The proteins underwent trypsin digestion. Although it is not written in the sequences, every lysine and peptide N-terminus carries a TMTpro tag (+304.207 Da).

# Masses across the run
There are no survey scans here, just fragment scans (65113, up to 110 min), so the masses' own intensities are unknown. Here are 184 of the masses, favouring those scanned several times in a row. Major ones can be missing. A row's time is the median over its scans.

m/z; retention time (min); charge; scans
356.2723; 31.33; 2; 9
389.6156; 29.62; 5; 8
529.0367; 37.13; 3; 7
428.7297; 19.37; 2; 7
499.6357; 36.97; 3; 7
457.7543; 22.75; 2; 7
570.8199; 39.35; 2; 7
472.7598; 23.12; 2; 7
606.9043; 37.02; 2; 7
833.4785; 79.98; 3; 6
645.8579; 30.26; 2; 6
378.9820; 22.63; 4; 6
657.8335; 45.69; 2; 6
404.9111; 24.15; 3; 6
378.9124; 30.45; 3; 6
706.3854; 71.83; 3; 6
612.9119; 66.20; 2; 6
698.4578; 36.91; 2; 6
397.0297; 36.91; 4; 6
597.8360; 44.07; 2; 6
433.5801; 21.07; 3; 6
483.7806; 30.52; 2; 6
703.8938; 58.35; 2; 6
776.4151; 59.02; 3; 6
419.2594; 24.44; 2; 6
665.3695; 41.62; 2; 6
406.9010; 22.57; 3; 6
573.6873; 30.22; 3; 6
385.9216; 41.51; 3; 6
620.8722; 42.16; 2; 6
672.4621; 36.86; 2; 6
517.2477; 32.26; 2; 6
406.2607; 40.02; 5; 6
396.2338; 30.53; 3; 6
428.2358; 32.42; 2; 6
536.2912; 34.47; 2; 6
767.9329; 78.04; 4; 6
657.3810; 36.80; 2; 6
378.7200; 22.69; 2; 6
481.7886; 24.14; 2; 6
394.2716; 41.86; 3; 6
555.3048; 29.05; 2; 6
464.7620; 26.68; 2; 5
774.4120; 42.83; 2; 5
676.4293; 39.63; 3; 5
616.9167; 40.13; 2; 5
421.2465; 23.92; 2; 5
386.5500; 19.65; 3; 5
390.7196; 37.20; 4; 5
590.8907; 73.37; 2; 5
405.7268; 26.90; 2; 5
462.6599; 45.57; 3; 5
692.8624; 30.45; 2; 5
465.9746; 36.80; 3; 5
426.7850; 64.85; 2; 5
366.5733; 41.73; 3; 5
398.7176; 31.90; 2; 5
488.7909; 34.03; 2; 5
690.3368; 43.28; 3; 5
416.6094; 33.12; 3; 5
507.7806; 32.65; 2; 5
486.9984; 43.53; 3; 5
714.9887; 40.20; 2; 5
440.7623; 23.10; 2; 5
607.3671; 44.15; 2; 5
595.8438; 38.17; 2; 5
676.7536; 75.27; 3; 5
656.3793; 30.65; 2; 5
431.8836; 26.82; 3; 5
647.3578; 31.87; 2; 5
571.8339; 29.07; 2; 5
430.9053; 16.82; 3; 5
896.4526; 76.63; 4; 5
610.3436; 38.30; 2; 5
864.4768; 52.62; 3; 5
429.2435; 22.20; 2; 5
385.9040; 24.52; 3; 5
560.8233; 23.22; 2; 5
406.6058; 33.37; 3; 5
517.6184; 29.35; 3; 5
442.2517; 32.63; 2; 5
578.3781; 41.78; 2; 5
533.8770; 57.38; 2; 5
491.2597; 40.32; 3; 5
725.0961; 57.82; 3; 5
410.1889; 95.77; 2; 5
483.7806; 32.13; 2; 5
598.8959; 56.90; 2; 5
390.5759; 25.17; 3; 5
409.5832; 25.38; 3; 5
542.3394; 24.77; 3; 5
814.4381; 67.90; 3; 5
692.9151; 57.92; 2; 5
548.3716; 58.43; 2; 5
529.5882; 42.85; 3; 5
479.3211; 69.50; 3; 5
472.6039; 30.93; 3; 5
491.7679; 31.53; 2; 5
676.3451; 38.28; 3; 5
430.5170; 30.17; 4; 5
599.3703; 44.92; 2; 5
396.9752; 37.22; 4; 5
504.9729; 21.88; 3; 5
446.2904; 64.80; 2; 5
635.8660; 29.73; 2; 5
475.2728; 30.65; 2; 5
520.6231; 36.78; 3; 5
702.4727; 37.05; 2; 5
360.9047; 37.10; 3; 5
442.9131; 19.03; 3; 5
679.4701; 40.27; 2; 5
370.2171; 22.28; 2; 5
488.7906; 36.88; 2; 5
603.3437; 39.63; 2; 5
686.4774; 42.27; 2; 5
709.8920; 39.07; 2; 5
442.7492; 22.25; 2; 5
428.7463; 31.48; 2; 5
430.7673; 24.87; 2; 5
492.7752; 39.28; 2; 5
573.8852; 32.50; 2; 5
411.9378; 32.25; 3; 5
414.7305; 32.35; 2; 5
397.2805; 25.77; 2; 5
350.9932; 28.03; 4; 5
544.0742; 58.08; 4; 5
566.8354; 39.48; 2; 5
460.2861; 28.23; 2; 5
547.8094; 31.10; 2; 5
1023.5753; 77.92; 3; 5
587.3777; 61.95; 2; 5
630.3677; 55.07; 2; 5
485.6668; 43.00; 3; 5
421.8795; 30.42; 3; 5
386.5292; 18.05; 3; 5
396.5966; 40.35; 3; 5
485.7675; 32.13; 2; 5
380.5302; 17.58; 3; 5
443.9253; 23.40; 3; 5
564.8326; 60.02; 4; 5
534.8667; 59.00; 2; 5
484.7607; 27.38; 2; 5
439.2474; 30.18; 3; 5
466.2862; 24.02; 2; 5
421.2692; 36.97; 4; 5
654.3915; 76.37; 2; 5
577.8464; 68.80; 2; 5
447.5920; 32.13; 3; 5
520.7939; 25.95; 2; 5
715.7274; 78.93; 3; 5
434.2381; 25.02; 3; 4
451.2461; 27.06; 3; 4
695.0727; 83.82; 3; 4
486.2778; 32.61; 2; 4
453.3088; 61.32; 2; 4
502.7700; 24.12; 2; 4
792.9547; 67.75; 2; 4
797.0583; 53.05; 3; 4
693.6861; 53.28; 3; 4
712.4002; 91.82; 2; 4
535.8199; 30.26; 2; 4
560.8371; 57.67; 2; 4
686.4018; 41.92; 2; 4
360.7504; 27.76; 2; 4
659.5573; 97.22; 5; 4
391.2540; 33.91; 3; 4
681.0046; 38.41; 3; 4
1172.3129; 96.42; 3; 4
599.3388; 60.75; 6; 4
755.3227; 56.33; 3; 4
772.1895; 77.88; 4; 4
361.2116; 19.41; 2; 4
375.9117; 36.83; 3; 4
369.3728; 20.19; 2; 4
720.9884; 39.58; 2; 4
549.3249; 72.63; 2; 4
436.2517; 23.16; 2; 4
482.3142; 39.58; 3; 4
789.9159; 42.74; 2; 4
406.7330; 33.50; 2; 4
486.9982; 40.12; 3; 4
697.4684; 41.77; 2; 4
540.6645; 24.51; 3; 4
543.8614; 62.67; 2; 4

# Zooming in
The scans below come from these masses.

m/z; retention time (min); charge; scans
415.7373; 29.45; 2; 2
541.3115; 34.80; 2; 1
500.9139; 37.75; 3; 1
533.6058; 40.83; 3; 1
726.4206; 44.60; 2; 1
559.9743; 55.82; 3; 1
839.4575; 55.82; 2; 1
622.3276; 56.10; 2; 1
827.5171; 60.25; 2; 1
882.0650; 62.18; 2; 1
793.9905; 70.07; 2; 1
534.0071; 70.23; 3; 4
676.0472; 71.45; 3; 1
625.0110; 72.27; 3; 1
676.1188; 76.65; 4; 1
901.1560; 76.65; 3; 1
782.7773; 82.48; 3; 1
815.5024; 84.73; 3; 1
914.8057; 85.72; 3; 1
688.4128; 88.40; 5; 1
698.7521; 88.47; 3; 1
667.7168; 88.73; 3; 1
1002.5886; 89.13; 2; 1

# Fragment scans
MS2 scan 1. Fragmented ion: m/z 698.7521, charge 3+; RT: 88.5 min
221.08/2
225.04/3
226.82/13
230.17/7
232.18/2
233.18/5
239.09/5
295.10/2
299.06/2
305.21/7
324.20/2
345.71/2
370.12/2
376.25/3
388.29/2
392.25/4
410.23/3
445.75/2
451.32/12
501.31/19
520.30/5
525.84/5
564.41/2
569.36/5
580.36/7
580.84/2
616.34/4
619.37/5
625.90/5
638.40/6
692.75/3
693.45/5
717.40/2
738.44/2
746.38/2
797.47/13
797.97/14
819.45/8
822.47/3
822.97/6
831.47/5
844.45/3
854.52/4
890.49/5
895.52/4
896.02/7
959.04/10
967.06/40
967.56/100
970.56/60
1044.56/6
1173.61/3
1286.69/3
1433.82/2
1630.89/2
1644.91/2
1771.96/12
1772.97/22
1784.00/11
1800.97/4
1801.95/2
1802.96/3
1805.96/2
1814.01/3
Call: SQVAEALREILEK (confidence 90%)
Labelled peaks: 305.21 whole tag; 392.25 b1; 451.32 y1; 520.30 b2; 580.36 y2; 619.37 b3; 638.40 y8++; 692.75 p-H2O+++; 693.45 y3; 738.44 y10++; 819.45 b5; 822.47 b12++; 890.49 b6

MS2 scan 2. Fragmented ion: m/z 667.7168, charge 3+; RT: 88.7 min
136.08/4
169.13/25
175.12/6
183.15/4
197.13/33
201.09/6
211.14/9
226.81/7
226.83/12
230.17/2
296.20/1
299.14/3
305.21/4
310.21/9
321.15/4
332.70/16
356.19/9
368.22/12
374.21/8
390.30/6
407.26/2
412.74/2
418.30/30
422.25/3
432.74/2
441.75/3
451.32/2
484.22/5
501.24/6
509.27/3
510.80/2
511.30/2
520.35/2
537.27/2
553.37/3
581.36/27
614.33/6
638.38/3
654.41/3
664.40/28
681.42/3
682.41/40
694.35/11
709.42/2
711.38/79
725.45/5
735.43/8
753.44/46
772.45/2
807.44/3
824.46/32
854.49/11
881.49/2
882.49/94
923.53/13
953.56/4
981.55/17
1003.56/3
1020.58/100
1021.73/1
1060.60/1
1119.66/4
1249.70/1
Call: LYTAEVPVLPLYYR (confidence 99%)
Labelled peaks: 136.08 imm(Y); 169.13 internal VP-CO; 175.12 y1; 183.15 internal LP-CO; 197.13 internal VP; 201.09 internal AE; 211.14 internal LP; 296.20 internal VPV; 305.21 whole tag; 310.21 internal PVL; 321.15 y2-NH3; 356.19 y5++; 374.21 internal PLY; 390.30 a1; 407.26 internal PVLP; 412.74 y6++; 418.30 b1; 484.22 y3-NH3; 501.24 y3; 510.80 y8++; 511.30 y8++ isotope; 520.35 internal PVLPL; 537.27 internal PLYY; 553.37 a2; 581.36 b2; 614.33 y4; 654.41 a3; 664.40 b3-H2O; 682.41 b3; 694.35 y5-NH3; 711.38 y5; 725.45 a4; 735.43 b4-H2O; 753.44 b4; 807.44 y6-NH3; 824.46 y6; 854.49 a5; 882.49 b5; 923.53 y7; 953.56 a6; 981.55 b6; 1003.56 y8-NH3; 1020.58 y8; 1060.60 b7-H2O; 1119.66 y9

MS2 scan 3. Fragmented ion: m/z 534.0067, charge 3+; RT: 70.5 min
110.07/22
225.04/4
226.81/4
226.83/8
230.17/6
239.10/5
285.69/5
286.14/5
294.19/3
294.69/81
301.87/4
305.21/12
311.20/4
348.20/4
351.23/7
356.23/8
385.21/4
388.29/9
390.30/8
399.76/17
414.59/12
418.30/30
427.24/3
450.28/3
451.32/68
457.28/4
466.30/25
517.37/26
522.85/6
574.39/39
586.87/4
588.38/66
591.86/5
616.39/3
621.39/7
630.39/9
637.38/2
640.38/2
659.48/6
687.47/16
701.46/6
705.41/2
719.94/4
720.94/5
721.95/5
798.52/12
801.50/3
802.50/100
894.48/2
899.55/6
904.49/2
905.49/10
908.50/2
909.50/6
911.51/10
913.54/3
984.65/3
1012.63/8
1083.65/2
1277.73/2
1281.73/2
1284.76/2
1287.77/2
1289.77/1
Call: LVGLDPIHK (confidence 99%)
Labelled peaks: 110.07 imm(H); 286.14 internal GLD; 294.69 y2++; 305.21 whole tag; 348.20 internal PIH; 351.23 y3++; 385.21 internal VGLD; 390.30 a1; 399.76 y4++; 418.30 b1; 451.32 y1; 457.28 y5++; 517.37 b2; 574.39 b3; 588.38 y2; 591.86 y8++; 659.48 a4; 687.47 b4; 701.46 y3; 798.52 y4; 802.50 b5; 899.55 b6; 913.54 y5; 984.65 a7; 1012.63 b7; 1083.65 y7

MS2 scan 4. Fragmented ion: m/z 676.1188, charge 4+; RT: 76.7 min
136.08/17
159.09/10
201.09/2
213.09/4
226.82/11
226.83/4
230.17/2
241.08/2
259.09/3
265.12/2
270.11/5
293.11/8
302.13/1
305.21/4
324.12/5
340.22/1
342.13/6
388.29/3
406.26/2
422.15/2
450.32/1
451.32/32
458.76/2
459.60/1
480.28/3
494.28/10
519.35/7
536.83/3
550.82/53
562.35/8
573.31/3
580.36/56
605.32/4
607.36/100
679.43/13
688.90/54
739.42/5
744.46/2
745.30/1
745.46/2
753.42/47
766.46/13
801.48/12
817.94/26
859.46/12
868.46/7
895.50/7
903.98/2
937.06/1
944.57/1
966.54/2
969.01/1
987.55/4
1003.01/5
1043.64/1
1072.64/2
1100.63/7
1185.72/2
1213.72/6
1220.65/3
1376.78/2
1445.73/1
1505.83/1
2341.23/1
Call: RPASEAALLYEETAESVEK (confidence 99%)
Labelled peaks: 136.08 imm(Y); 201.09 internal EA; 241.08 internal EE-H2O; 259.09 internal EE; 265.12 internal YE-CO; 293.11 internal YE; 302.13 internal ETA; 305.21 whole tag; 340.22 y3++; 422.15 internal YEE; 451.32 y1; 458.76 b6++; 494.28 b7++; 550.82 b8++; 562.35 y2-H2O; 580.36 y2; 607.36 b9++; 679.43 y3; 688.90 b10++; 753.42 b11++; 766.46 y4; 817.94 b12++; 859.46 b13-H2O++; 868.46 b13++; 895.50 y5; 903.98 b14++; 966.54 y6; 987.55 b7; 1003.01 b16-H2O++; 1072.64 a8; 1100.63 b8; 1185.72 a9; 1213.72 b9; 1376.78 b10; 1505.83 b11

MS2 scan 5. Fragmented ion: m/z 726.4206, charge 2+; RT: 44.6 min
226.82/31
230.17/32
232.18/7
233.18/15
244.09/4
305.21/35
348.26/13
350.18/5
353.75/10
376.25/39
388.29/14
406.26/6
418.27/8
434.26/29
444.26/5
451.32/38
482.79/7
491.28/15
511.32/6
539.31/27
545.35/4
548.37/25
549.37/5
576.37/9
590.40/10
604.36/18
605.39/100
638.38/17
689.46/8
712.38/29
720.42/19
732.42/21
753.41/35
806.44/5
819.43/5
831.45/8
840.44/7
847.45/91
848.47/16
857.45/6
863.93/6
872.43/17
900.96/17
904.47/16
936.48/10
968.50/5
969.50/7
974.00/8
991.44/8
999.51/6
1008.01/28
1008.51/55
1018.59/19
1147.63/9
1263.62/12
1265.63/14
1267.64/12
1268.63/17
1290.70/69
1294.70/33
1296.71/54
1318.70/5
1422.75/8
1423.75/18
Call: EGLQDGPK (confidence 99%)
Labelled peaks: 305.21 whole tag; 406.26 a1; 434.26 b1; 451.32 y1; 491.28 b2; 548.37 y2; 576.37 a3; 604.36 b3; 605.39 y3; 720.42 y4; 732.42 b4; 831.45 y5-NH3; 847.45 b5; 904.47 b6; 1018.59 y7
Likely co-fragmented peptide: AYVDSQNEEEVRK (3+, m/z 725.72): 539.31 b2; 638.38 b3; 753.41 b4; 840.44 b5; 968.50 b6; 1422.75 y9

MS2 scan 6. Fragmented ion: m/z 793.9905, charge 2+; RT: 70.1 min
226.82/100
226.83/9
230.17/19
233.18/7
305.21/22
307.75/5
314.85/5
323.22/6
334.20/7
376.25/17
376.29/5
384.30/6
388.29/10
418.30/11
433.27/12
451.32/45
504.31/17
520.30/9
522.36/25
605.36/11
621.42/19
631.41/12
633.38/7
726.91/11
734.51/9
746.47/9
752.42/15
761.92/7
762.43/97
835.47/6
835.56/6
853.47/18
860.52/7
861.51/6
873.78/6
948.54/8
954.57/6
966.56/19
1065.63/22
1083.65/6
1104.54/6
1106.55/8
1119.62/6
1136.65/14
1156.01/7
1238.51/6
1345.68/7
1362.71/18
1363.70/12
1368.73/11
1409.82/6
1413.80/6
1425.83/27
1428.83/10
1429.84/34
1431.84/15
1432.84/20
Call: AQTFTLVAK (confidence 99%)
Labelled peaks: 305.21 whole tag; 376.25 b1; 451.32 y1; 504.31 b2; 522.36 y2; 605.36 b3; 621.42 y3; 734.51 y4; 752.42 b4; 835.47 b5-H2O; 835.56 y5; 853.47 b5; 948.54 b6-H2O; 966.56 b6; 1065.63 b7; 1119.62 b8-NH3

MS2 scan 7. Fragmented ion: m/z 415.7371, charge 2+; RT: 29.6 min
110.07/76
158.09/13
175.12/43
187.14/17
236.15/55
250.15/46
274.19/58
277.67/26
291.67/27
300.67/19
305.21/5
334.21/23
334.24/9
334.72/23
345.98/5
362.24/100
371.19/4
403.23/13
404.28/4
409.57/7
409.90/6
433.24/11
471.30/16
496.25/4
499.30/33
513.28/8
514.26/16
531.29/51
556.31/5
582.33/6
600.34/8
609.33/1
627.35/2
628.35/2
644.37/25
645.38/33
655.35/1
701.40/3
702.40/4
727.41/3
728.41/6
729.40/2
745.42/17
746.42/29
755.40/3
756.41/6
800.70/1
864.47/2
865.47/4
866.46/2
Call: not identified

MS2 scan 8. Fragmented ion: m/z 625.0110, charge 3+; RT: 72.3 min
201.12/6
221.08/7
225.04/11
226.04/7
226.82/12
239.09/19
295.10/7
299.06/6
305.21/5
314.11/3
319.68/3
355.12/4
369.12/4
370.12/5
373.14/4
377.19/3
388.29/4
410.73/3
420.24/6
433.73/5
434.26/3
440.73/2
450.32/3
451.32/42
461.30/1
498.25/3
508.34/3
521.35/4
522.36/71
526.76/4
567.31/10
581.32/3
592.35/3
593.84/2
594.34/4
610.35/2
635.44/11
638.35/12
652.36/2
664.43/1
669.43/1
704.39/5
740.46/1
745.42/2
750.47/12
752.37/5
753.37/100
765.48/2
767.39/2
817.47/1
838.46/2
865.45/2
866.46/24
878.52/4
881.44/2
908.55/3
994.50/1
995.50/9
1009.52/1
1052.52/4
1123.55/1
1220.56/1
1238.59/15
Call: DFADIEGADIAK (confidence 99%)
Labelled peaks: 305.21 whole tag; 373.14 internal EGAD; 420.24 b1; 451.32 y1; 522.36 y2; 567.31 b2; 610.35 a3; 635.44 y3; 638.35 b3; 750.47 y4; 753.37 b4; 838.46 a5; 866.46 b5; 878.52 y6; 995.50 b6; 1052.52 b7; 1123.55 b8; 1220.56 b9-H2O; 1238.59 b9

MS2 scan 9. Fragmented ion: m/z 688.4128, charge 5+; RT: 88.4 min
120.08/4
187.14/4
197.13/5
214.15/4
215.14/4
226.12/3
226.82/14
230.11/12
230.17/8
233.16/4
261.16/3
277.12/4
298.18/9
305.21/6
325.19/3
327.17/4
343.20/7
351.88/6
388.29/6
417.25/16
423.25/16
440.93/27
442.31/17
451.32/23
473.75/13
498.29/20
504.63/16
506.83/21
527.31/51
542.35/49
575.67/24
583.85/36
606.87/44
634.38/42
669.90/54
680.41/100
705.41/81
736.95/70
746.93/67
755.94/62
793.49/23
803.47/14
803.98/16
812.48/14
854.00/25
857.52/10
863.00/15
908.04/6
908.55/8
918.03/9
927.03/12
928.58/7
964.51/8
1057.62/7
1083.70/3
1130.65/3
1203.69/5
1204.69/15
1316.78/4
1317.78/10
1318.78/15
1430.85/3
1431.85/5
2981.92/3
Call: SKNDITAATLTQIIFEAEKK (confidence 99%)
Labelled peaks: 120.08 imm(F); 187.14 internal IT-CO; 197.13 internal IT-H2O; 215.14 internal IT; 230.11 internal TQ; 233.16 internal IF-CO; 261.16 internal IF; 277.12 internal FE; 305.21 whole tag; 325.19 internal LTQ-H2O; 343.20 internal LTQ; 442.31 y2++; 451.32 y1; 506.83 y3++; 527.31 b4++; 542.35 y4++; 583.85 b5++; 606.87 y5++; 634.38 b6++; 669.90 b7++; 680.41 y6++; 705.41 b8++; 736.95 y7++; 746.93 b9-H2O++; 755.94 b9++; 793.49 y8++; 803.47 b10-H2O++; 803.98 b10-H2O++ isotope; 812.48 b10++; 854.00 b11-H2O++; 857.52 y9++; 863.00 b11++; 908.04 y10++; 908.55 y10++ isotope; 918.03 b12-H2O++; 927.03 b12++; 1083.70 y4; 1204.69 b17-H2O++

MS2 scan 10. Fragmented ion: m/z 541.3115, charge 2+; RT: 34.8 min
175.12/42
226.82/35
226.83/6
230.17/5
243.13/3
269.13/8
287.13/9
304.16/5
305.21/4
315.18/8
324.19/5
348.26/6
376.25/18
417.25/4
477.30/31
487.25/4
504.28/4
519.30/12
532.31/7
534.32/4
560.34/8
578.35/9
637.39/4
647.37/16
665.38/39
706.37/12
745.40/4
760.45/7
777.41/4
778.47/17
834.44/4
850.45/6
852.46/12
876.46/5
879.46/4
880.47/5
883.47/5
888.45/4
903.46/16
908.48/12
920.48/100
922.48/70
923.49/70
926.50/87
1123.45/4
Call: ATTSLER (confidence 99%)
Labelled peaks: 175.12 y1; 287.13 y2-NH3; 304.16 y2; 305.21 whole tag; 348.26 a1; 376.25 b1; 417.25 y3; 477.30 b2; 487.25 y4-NH3; 504.28 y4; 532.31 p-H2O++; 560.34 b3-H2O; 578.35 b3; 637.39 a4; 647.37 b4-H2O; 665.38 b4; 706.37 y6; 760.45 b5-H2O; 778.47 b5

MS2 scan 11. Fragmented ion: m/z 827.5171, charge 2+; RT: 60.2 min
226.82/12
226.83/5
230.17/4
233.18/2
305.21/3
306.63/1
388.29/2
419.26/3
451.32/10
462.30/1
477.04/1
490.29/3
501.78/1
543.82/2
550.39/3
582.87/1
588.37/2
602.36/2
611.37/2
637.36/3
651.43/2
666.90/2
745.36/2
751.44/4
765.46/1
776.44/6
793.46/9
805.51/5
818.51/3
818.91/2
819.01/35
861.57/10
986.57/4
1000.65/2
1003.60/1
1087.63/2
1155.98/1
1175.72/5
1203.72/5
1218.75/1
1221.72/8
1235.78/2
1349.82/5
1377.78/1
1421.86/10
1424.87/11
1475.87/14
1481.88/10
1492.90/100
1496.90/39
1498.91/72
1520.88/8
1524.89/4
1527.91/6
Call: NAFRPLTVK (confidence 99%)
Labelled peaks: 305.21 whole tag; 419.26 b1; 451.32 y1; 462.30 a2; 490.29 b2; 543.82 b7-H2O++; 550.39 y2; 582.87 y7++; 602.36 b8++; 637.36 b3; 651.43 y3; 765.46 a4; 776.44 b4-NH3; 793.46 b4; 818.51 p-H2O++; 819.01 p-NH3++; 861.57 y5; 986.57 b6-NH3; 1000.65 y6-NH3; 1003.60 b6; 1087.63 b7-NH3; 1175.72 a8; 1203.72 b8; 1218.75 y8-NH3; 1235.78 y8

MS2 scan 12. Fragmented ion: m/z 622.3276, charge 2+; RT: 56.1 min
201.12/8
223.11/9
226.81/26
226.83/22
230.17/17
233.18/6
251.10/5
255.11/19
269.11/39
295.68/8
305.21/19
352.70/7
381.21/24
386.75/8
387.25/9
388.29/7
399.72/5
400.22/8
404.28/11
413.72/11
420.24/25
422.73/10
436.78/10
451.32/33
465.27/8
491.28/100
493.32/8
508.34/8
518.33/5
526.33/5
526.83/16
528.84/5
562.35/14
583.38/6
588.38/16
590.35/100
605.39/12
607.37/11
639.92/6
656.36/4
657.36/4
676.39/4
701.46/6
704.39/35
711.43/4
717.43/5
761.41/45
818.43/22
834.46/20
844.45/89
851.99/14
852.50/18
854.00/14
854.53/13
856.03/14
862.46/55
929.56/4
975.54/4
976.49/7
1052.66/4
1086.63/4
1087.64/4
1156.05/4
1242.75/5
Call: DAVNGTISY (confidence 99%)
Labelled peaks: 201.12 internal IS; 251.10 y2-H2O; 269.11 y2; 305.21 whole tag; 420.24 b1; 491.28 b2; 562.35 a3; 590.35 b3; 676.39 a4; 704.39 b4; 761.41 b5; 834.46 a6; 844.45 b6-H2O; 862.46 b6; 975.54 b7

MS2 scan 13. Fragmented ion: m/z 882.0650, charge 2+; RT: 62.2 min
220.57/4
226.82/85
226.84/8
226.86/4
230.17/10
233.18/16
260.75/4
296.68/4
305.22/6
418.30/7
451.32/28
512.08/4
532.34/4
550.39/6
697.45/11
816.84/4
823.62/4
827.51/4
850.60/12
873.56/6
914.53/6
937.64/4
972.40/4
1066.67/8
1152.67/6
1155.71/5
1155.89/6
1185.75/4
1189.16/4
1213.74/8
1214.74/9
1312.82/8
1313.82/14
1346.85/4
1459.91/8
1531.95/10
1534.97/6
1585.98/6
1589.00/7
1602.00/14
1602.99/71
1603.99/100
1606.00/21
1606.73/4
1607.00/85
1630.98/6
Call: LKSEFVK (confidence 90%)
Labelled peaks: 305.22 whole tag; 418.30 b1; 451.32 y1; 550.39 y2; 697.45 y3; 850.60 b2; 873.56 p-NH3++; 937.64 b3; 1066.67 b4; 1185.75 a5; 1213.74 b5; 1214.74 b5 isotope; 1312.82 b6

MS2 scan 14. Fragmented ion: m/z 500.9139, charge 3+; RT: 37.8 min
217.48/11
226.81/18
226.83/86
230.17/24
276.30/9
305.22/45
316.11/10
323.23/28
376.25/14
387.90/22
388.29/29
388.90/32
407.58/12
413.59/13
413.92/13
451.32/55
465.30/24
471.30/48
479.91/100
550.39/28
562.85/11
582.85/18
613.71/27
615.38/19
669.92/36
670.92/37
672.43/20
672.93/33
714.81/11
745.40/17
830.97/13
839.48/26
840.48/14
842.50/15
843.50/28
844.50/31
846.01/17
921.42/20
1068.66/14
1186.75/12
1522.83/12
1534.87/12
Call: unidentified

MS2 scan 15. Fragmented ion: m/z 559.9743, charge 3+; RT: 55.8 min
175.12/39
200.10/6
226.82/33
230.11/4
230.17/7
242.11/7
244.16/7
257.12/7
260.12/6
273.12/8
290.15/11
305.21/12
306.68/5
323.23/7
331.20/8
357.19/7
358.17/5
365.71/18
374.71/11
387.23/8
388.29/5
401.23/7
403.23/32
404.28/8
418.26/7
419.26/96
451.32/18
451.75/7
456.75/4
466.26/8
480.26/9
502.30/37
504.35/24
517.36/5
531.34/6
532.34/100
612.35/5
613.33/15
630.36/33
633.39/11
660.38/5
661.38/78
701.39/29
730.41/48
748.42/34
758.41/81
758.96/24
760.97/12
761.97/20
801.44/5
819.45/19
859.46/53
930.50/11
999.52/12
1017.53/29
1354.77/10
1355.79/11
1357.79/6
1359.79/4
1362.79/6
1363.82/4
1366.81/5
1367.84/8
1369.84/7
Call: NLESATGAQVLDR (confidence 99%)
Labelled peaks: 175.12 y1; 200.10 internal AQ; 230.11 internal ATG; 242.11 internal SAT-H2O; 257.12 internal GAQ; 260.12 internal SAT; 273.12 y2-NH3; 290.15 y2; 305.21 whole tag; 306.68 y5-H2O++; 358.17 internal TGAQ; 403.23 y3; 419.26 b1; 456.75 y9-H2O++; 502.30 y4; 504.35 a2; 532.34 b2; 612.35 y5-H2O; 613.33 y5-NH3; 630.36 y5; 633.39 a3; 661.38 b3; 701.39 y6; 730.41 b4-H2O; 748.42 b4; 758.41 y7; 801.44 b5-H2O; 819.45 b5; 859.46 y8; 930.50 y9; 999.52 y10-H2O; 1017.53 y10

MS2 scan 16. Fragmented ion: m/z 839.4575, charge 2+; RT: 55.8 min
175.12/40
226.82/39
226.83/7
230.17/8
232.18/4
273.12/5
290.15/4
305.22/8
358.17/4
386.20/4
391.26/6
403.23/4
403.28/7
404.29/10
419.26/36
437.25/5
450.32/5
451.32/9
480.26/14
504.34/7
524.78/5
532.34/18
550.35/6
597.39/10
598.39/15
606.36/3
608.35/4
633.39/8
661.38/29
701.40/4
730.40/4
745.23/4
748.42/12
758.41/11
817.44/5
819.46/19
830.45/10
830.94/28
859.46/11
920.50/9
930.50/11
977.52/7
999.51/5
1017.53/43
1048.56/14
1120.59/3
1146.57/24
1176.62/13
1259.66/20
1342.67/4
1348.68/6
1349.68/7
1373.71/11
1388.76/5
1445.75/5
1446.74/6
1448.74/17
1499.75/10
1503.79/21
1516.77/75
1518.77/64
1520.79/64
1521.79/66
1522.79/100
The same neutral mass as scan 15, at another charge and at about the same time. Shared peaks include that scan's y1, y2, y3, y6, y7, y8, y9 and y10.
Call: NLESATGAQVLDR (confidence 99%)
Labelled peaks: 175.12 y1; 273.12 y2-NH3; 290.15 y2; 305.22 whole tag; 358.17 internal TGAQ; 386.20 y3-NH3; 391.26 a1; 403.23 y3; 419.26 b1; 504.34 a2; 532.34 b2; 633.39 a3; 661.38 b3; 701.40 y6; 730.40 b4-H2O; 748.42 b4; 758.41 y7; 819.46 b5; 830.45 p-H2O++; 830.94 p-NH3++; 859.46 y8; 920.50 b6; 930.50 y9; 977.52 b7; 999.51 y10-H2O; 1017.53 y10; 1048.56 b8; 1146.57 y11; 1176.62 b9; 1259.66 y12; 1388.76 b11; 1503.79 b12

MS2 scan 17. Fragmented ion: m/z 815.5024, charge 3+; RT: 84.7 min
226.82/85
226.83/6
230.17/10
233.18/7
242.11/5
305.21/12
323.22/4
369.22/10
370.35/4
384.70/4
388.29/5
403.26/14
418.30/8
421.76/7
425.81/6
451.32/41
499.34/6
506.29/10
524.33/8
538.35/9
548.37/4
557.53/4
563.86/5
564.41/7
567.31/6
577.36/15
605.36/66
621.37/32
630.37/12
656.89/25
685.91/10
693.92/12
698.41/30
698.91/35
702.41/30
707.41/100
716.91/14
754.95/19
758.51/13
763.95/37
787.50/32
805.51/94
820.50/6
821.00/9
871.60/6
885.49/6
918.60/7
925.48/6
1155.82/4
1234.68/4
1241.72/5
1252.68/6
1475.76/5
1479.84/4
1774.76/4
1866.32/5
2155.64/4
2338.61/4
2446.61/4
Call: KLFEDATLIPSGLK (confidence 99%)
Labelled peaks: 242.11 internal PSG; 305.21 whole tag; 403.26 y5++; 425.81 b2++; 451.32 y1; 499.34 b3++; 563.86 b4++; 564.41 y2; 621.37 b5++; 656.89 b6++; 698.41 b7-H2O++; 698.91 b7-NH3++; 707.41 b7++; 754.95 b8-H2O++; 763.95 b8++; 787.50 y5-H2O; 805.51 y5; 820.50 b9++; 821.00 b9++ isotope; 918.60 y6; 1241.72 b5
Likely co-fragmented peptide: LIGGLIMTHSDDNGFVVPPR (3+, m/z 814.77): 369.22 y3; 758.51 b5; 871.60 b6; 885.49 y8

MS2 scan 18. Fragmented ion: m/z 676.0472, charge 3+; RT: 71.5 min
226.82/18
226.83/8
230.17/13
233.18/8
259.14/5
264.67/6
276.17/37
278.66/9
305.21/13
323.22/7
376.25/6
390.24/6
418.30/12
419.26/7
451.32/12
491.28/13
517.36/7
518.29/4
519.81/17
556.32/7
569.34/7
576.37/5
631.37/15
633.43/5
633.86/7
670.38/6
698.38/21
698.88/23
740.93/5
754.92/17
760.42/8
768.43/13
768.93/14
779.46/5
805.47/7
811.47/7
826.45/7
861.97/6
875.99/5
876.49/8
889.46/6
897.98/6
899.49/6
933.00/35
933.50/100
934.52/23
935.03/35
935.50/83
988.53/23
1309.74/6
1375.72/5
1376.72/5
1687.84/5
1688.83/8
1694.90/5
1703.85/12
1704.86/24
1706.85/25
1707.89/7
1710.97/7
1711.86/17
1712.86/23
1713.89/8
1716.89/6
Call: ADKDVEELLETR (confidence 99%)
Labelled peaks: 259.14 y2-NH3; 276.17 y2; 305.21 whole tag; 376.25 b1; 491.28 b2; 518.29 y4; 519.81 b4++; 569.34 b5++; 631.37 y5; 633.86 b6++; 698.38 b7++; 698.88 b7++ isotope; 754.92 b8++; 760.42 y6; 768.43 y10++; 768.93 y10++ isotope; 811.47 b9++; 875.99 b10++; 876.49 b10++ isotope; 889.46 y7; 988.53 y8

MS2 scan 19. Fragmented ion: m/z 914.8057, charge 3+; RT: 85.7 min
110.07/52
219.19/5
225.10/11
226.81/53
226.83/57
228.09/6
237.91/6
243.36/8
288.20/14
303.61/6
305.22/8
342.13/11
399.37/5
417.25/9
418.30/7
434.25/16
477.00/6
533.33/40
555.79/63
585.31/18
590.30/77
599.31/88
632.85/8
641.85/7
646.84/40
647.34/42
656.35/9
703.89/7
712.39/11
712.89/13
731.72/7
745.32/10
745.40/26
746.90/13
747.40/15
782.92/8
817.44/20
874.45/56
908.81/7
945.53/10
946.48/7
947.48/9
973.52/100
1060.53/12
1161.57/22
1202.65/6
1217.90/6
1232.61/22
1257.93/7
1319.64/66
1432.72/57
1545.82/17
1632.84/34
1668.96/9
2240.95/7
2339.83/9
Call: EVPDEVHSIISATNEAVTEEIR (confidence 99%)
Labelled peaks: 110.07 imm(H); 225.10 internal HS; 288.20 y2; 305.22 whole tag; 342.13 internal PDE; 417.25 y3; 434.25 b1; 533.33 b2; 555.79 b7++; 590.30 b8-H2O++; 599.31 b8++; 646.84 b9-H2O++; 647.34 y5; 712.39 b10++; 712.89 b10++ isotope; 745.40 b4; 746.90 b11-H2O++; 747.40 b11-H2O++ isotope; 817.44 y7; 874.45 b5; 908.81 p-H2O+++; 946.48 y8; 973.52 b6; 1060.53 y9; 1161.57 y10; 1232.61 y11; 1319.64 y12; 1432.72 y13; 1545.82 y14; 1632.84 y15

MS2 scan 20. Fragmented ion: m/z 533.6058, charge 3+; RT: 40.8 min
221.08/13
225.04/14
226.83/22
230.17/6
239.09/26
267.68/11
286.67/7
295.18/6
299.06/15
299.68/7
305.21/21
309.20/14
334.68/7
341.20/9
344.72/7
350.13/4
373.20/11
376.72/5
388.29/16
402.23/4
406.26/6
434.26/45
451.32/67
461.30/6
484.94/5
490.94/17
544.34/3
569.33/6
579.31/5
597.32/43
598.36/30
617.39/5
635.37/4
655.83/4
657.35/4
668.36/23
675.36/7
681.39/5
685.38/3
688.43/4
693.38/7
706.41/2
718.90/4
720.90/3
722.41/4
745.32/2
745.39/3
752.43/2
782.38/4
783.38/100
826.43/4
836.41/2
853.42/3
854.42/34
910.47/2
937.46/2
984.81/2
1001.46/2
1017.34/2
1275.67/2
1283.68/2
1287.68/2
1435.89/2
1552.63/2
Call: EYADAM[Oxidation]M[Oxidation]K (confidence 99%)
Labelled peaks: 267.68 y2-CH4SO++; 299.68 y2++; 305.21 whole tag; 341.20 y3-CH4SO++; 350.13 internal YAD; 373.20 y3++; 406.26 a1; 434.26 b1; 451.32 y1; 569.33 a2; 579.31 b2-H2O; 597.32 b2; 598.36 y2; 668.36 b3; 681.39 y3-CH4SO; 745.39 y3; 752.43 y4-CH4SO; 783.38 b4; 826.43 a5; 836.41 b5-H2O; 854.42 b5; 937.46 b6-CH4SO; 1001.46 b6

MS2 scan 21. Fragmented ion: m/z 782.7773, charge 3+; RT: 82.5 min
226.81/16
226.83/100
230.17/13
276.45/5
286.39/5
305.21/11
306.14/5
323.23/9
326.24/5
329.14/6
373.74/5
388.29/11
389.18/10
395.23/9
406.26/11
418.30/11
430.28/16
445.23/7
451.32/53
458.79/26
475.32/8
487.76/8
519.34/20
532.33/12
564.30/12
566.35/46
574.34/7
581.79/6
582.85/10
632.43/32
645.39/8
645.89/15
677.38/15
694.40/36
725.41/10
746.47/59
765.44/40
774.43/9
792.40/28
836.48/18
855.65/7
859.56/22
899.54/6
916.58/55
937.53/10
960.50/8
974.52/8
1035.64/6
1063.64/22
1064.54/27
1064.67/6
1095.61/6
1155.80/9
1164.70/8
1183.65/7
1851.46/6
Call: TLLNLGFTSGTTAAQDK (confidence 99%)
Labelled peaks: 305.21 whole tag; 306.14 internal GFT; 406.26 b1; 451.32 y1; 519.34 b2; 566.35 y2; 632.43 b3; 677.38 y3-NH3; 694.40 y3; 746.47 b4; 765.44 y4; 836.48 y5; 859.56 b5; 899.54 b6-NH3; 916.58 b6; 937.53 y6; 1035.64 a7; 1063.64 b7

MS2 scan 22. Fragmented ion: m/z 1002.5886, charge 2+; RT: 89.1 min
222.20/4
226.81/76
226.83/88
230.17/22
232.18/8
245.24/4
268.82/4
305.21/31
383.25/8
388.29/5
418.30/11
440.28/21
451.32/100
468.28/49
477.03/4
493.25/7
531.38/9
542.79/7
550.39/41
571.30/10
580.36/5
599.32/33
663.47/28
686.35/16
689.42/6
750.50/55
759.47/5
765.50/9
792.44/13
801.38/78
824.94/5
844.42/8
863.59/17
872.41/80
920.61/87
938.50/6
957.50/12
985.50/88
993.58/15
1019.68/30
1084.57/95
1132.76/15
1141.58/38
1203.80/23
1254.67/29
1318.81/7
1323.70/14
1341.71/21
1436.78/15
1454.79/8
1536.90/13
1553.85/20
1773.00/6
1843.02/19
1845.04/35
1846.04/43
Call: YMSDALVGLSLVK (confidence 99%)
Labelled peaks: 305.21 whole tag; 440.28 a1; 451.32 y1; 468.28 b1; 550.39 y2; 599.32 b2; 663.47 y3; 686.35 b3; 750.50 y4; 801.38 b4; 863.59 y5; 872.41 b5; 920.61 y6; 957.50 a6; 985.50 b6; 993.58 p-H2O++; 1019.68 y7; 1084.57 b7; 1132.76 y8; 1141.58 b8; 1203.80 y9; 1254.67 b9; 1323.70 b10-H2O; 1341.71 b10; 1436.78 b11-H2O; 1454.79 b11; 1536.90 y12; 1553.85 b12

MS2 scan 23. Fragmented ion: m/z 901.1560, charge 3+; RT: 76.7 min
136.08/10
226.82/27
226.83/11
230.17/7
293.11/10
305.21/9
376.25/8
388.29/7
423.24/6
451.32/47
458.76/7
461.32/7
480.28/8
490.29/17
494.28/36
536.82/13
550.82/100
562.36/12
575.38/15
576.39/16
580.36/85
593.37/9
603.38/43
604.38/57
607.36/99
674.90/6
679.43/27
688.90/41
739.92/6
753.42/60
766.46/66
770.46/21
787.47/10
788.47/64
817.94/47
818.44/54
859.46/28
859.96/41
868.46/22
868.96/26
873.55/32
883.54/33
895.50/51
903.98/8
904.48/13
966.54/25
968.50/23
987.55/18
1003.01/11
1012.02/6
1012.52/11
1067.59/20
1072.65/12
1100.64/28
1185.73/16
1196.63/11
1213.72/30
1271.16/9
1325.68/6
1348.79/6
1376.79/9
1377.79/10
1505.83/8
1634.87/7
The same neutral mass as scan 4, at another charge and at about the same time. Shared peaks include that scan's b12++, b13++, b14++, y1, y2, y3, y4 and y6.
Call: RPASEAALLYEETAESVEK (confidence 99%)
Labelled peaks: 136.08 imm(Y); 293.11 internal YE; 305.21 whole tag; 423.24 b5++; 451.32 y1; 458.76 b6++; 461.32 b1; 494.28 b7++; 550.82 b8++; 562.36 y2-H2O; 580.36 y2; 607.36 b9++; 679.43 y3; 688.90 b10++; 753.42 b11++; 766.46 y4; 817.94 b12++; 818.44 b12++ isotope; 859.46 b13-H2O++; 859.96 b13-H2O++ isotope; 868.46 b13++; 868.96 b13++ isotope; 903.98 b14++; 904.48 b14++ isotope; 966.54 y6; 968.50 b15++; 987.55 b7; 1003.01 b16-H2O++; 1012.02 b16++; 1012.52 b16++ isotope; 1067.59 y7; 1072.65 a8; 1100.64 b8; 1185.73 a9; 1196.63 y8; 1213.72 b9; 1325.68 y9; 1348.79 a10; 1376.79 b10; 1377.79 b10 isotope; 1505.83 b11; 1634.87 b12

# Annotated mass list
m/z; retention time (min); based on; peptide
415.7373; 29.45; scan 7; unknown
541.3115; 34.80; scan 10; ATTSLER
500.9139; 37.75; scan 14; unknown
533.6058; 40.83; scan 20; EYADAM[Oxidation]M[Oxidation]K
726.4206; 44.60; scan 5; EGLQDGPK
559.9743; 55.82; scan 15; NLESATGAQVLDR
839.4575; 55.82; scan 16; NLESATGAQVLDR
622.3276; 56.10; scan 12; DAVNGTISY
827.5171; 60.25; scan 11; NAFRPLTVK
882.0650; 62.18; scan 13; LKSEFVK
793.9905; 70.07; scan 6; AQTFTLVAK
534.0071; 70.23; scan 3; LVGLDPIHK
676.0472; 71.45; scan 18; ADKDVEELLETR
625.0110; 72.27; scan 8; DFADIEGADIAK
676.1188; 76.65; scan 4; RPASEAALLYEETAESVEK
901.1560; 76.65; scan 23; RPASEAALLYEETAESVEK
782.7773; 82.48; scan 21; TLLNLGFTSGTTAAQDK
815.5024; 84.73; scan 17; KLFEDATLIPSGLK
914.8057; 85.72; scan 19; EVPDEVHSIISATNEAVTEEIR
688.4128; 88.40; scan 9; SKNDITAATLTQIIFEAEKK
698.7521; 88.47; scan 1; SQVAEALREILEK
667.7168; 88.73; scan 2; LYTAEVPVLPLYYR
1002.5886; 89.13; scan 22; YMSDALVGLSLVK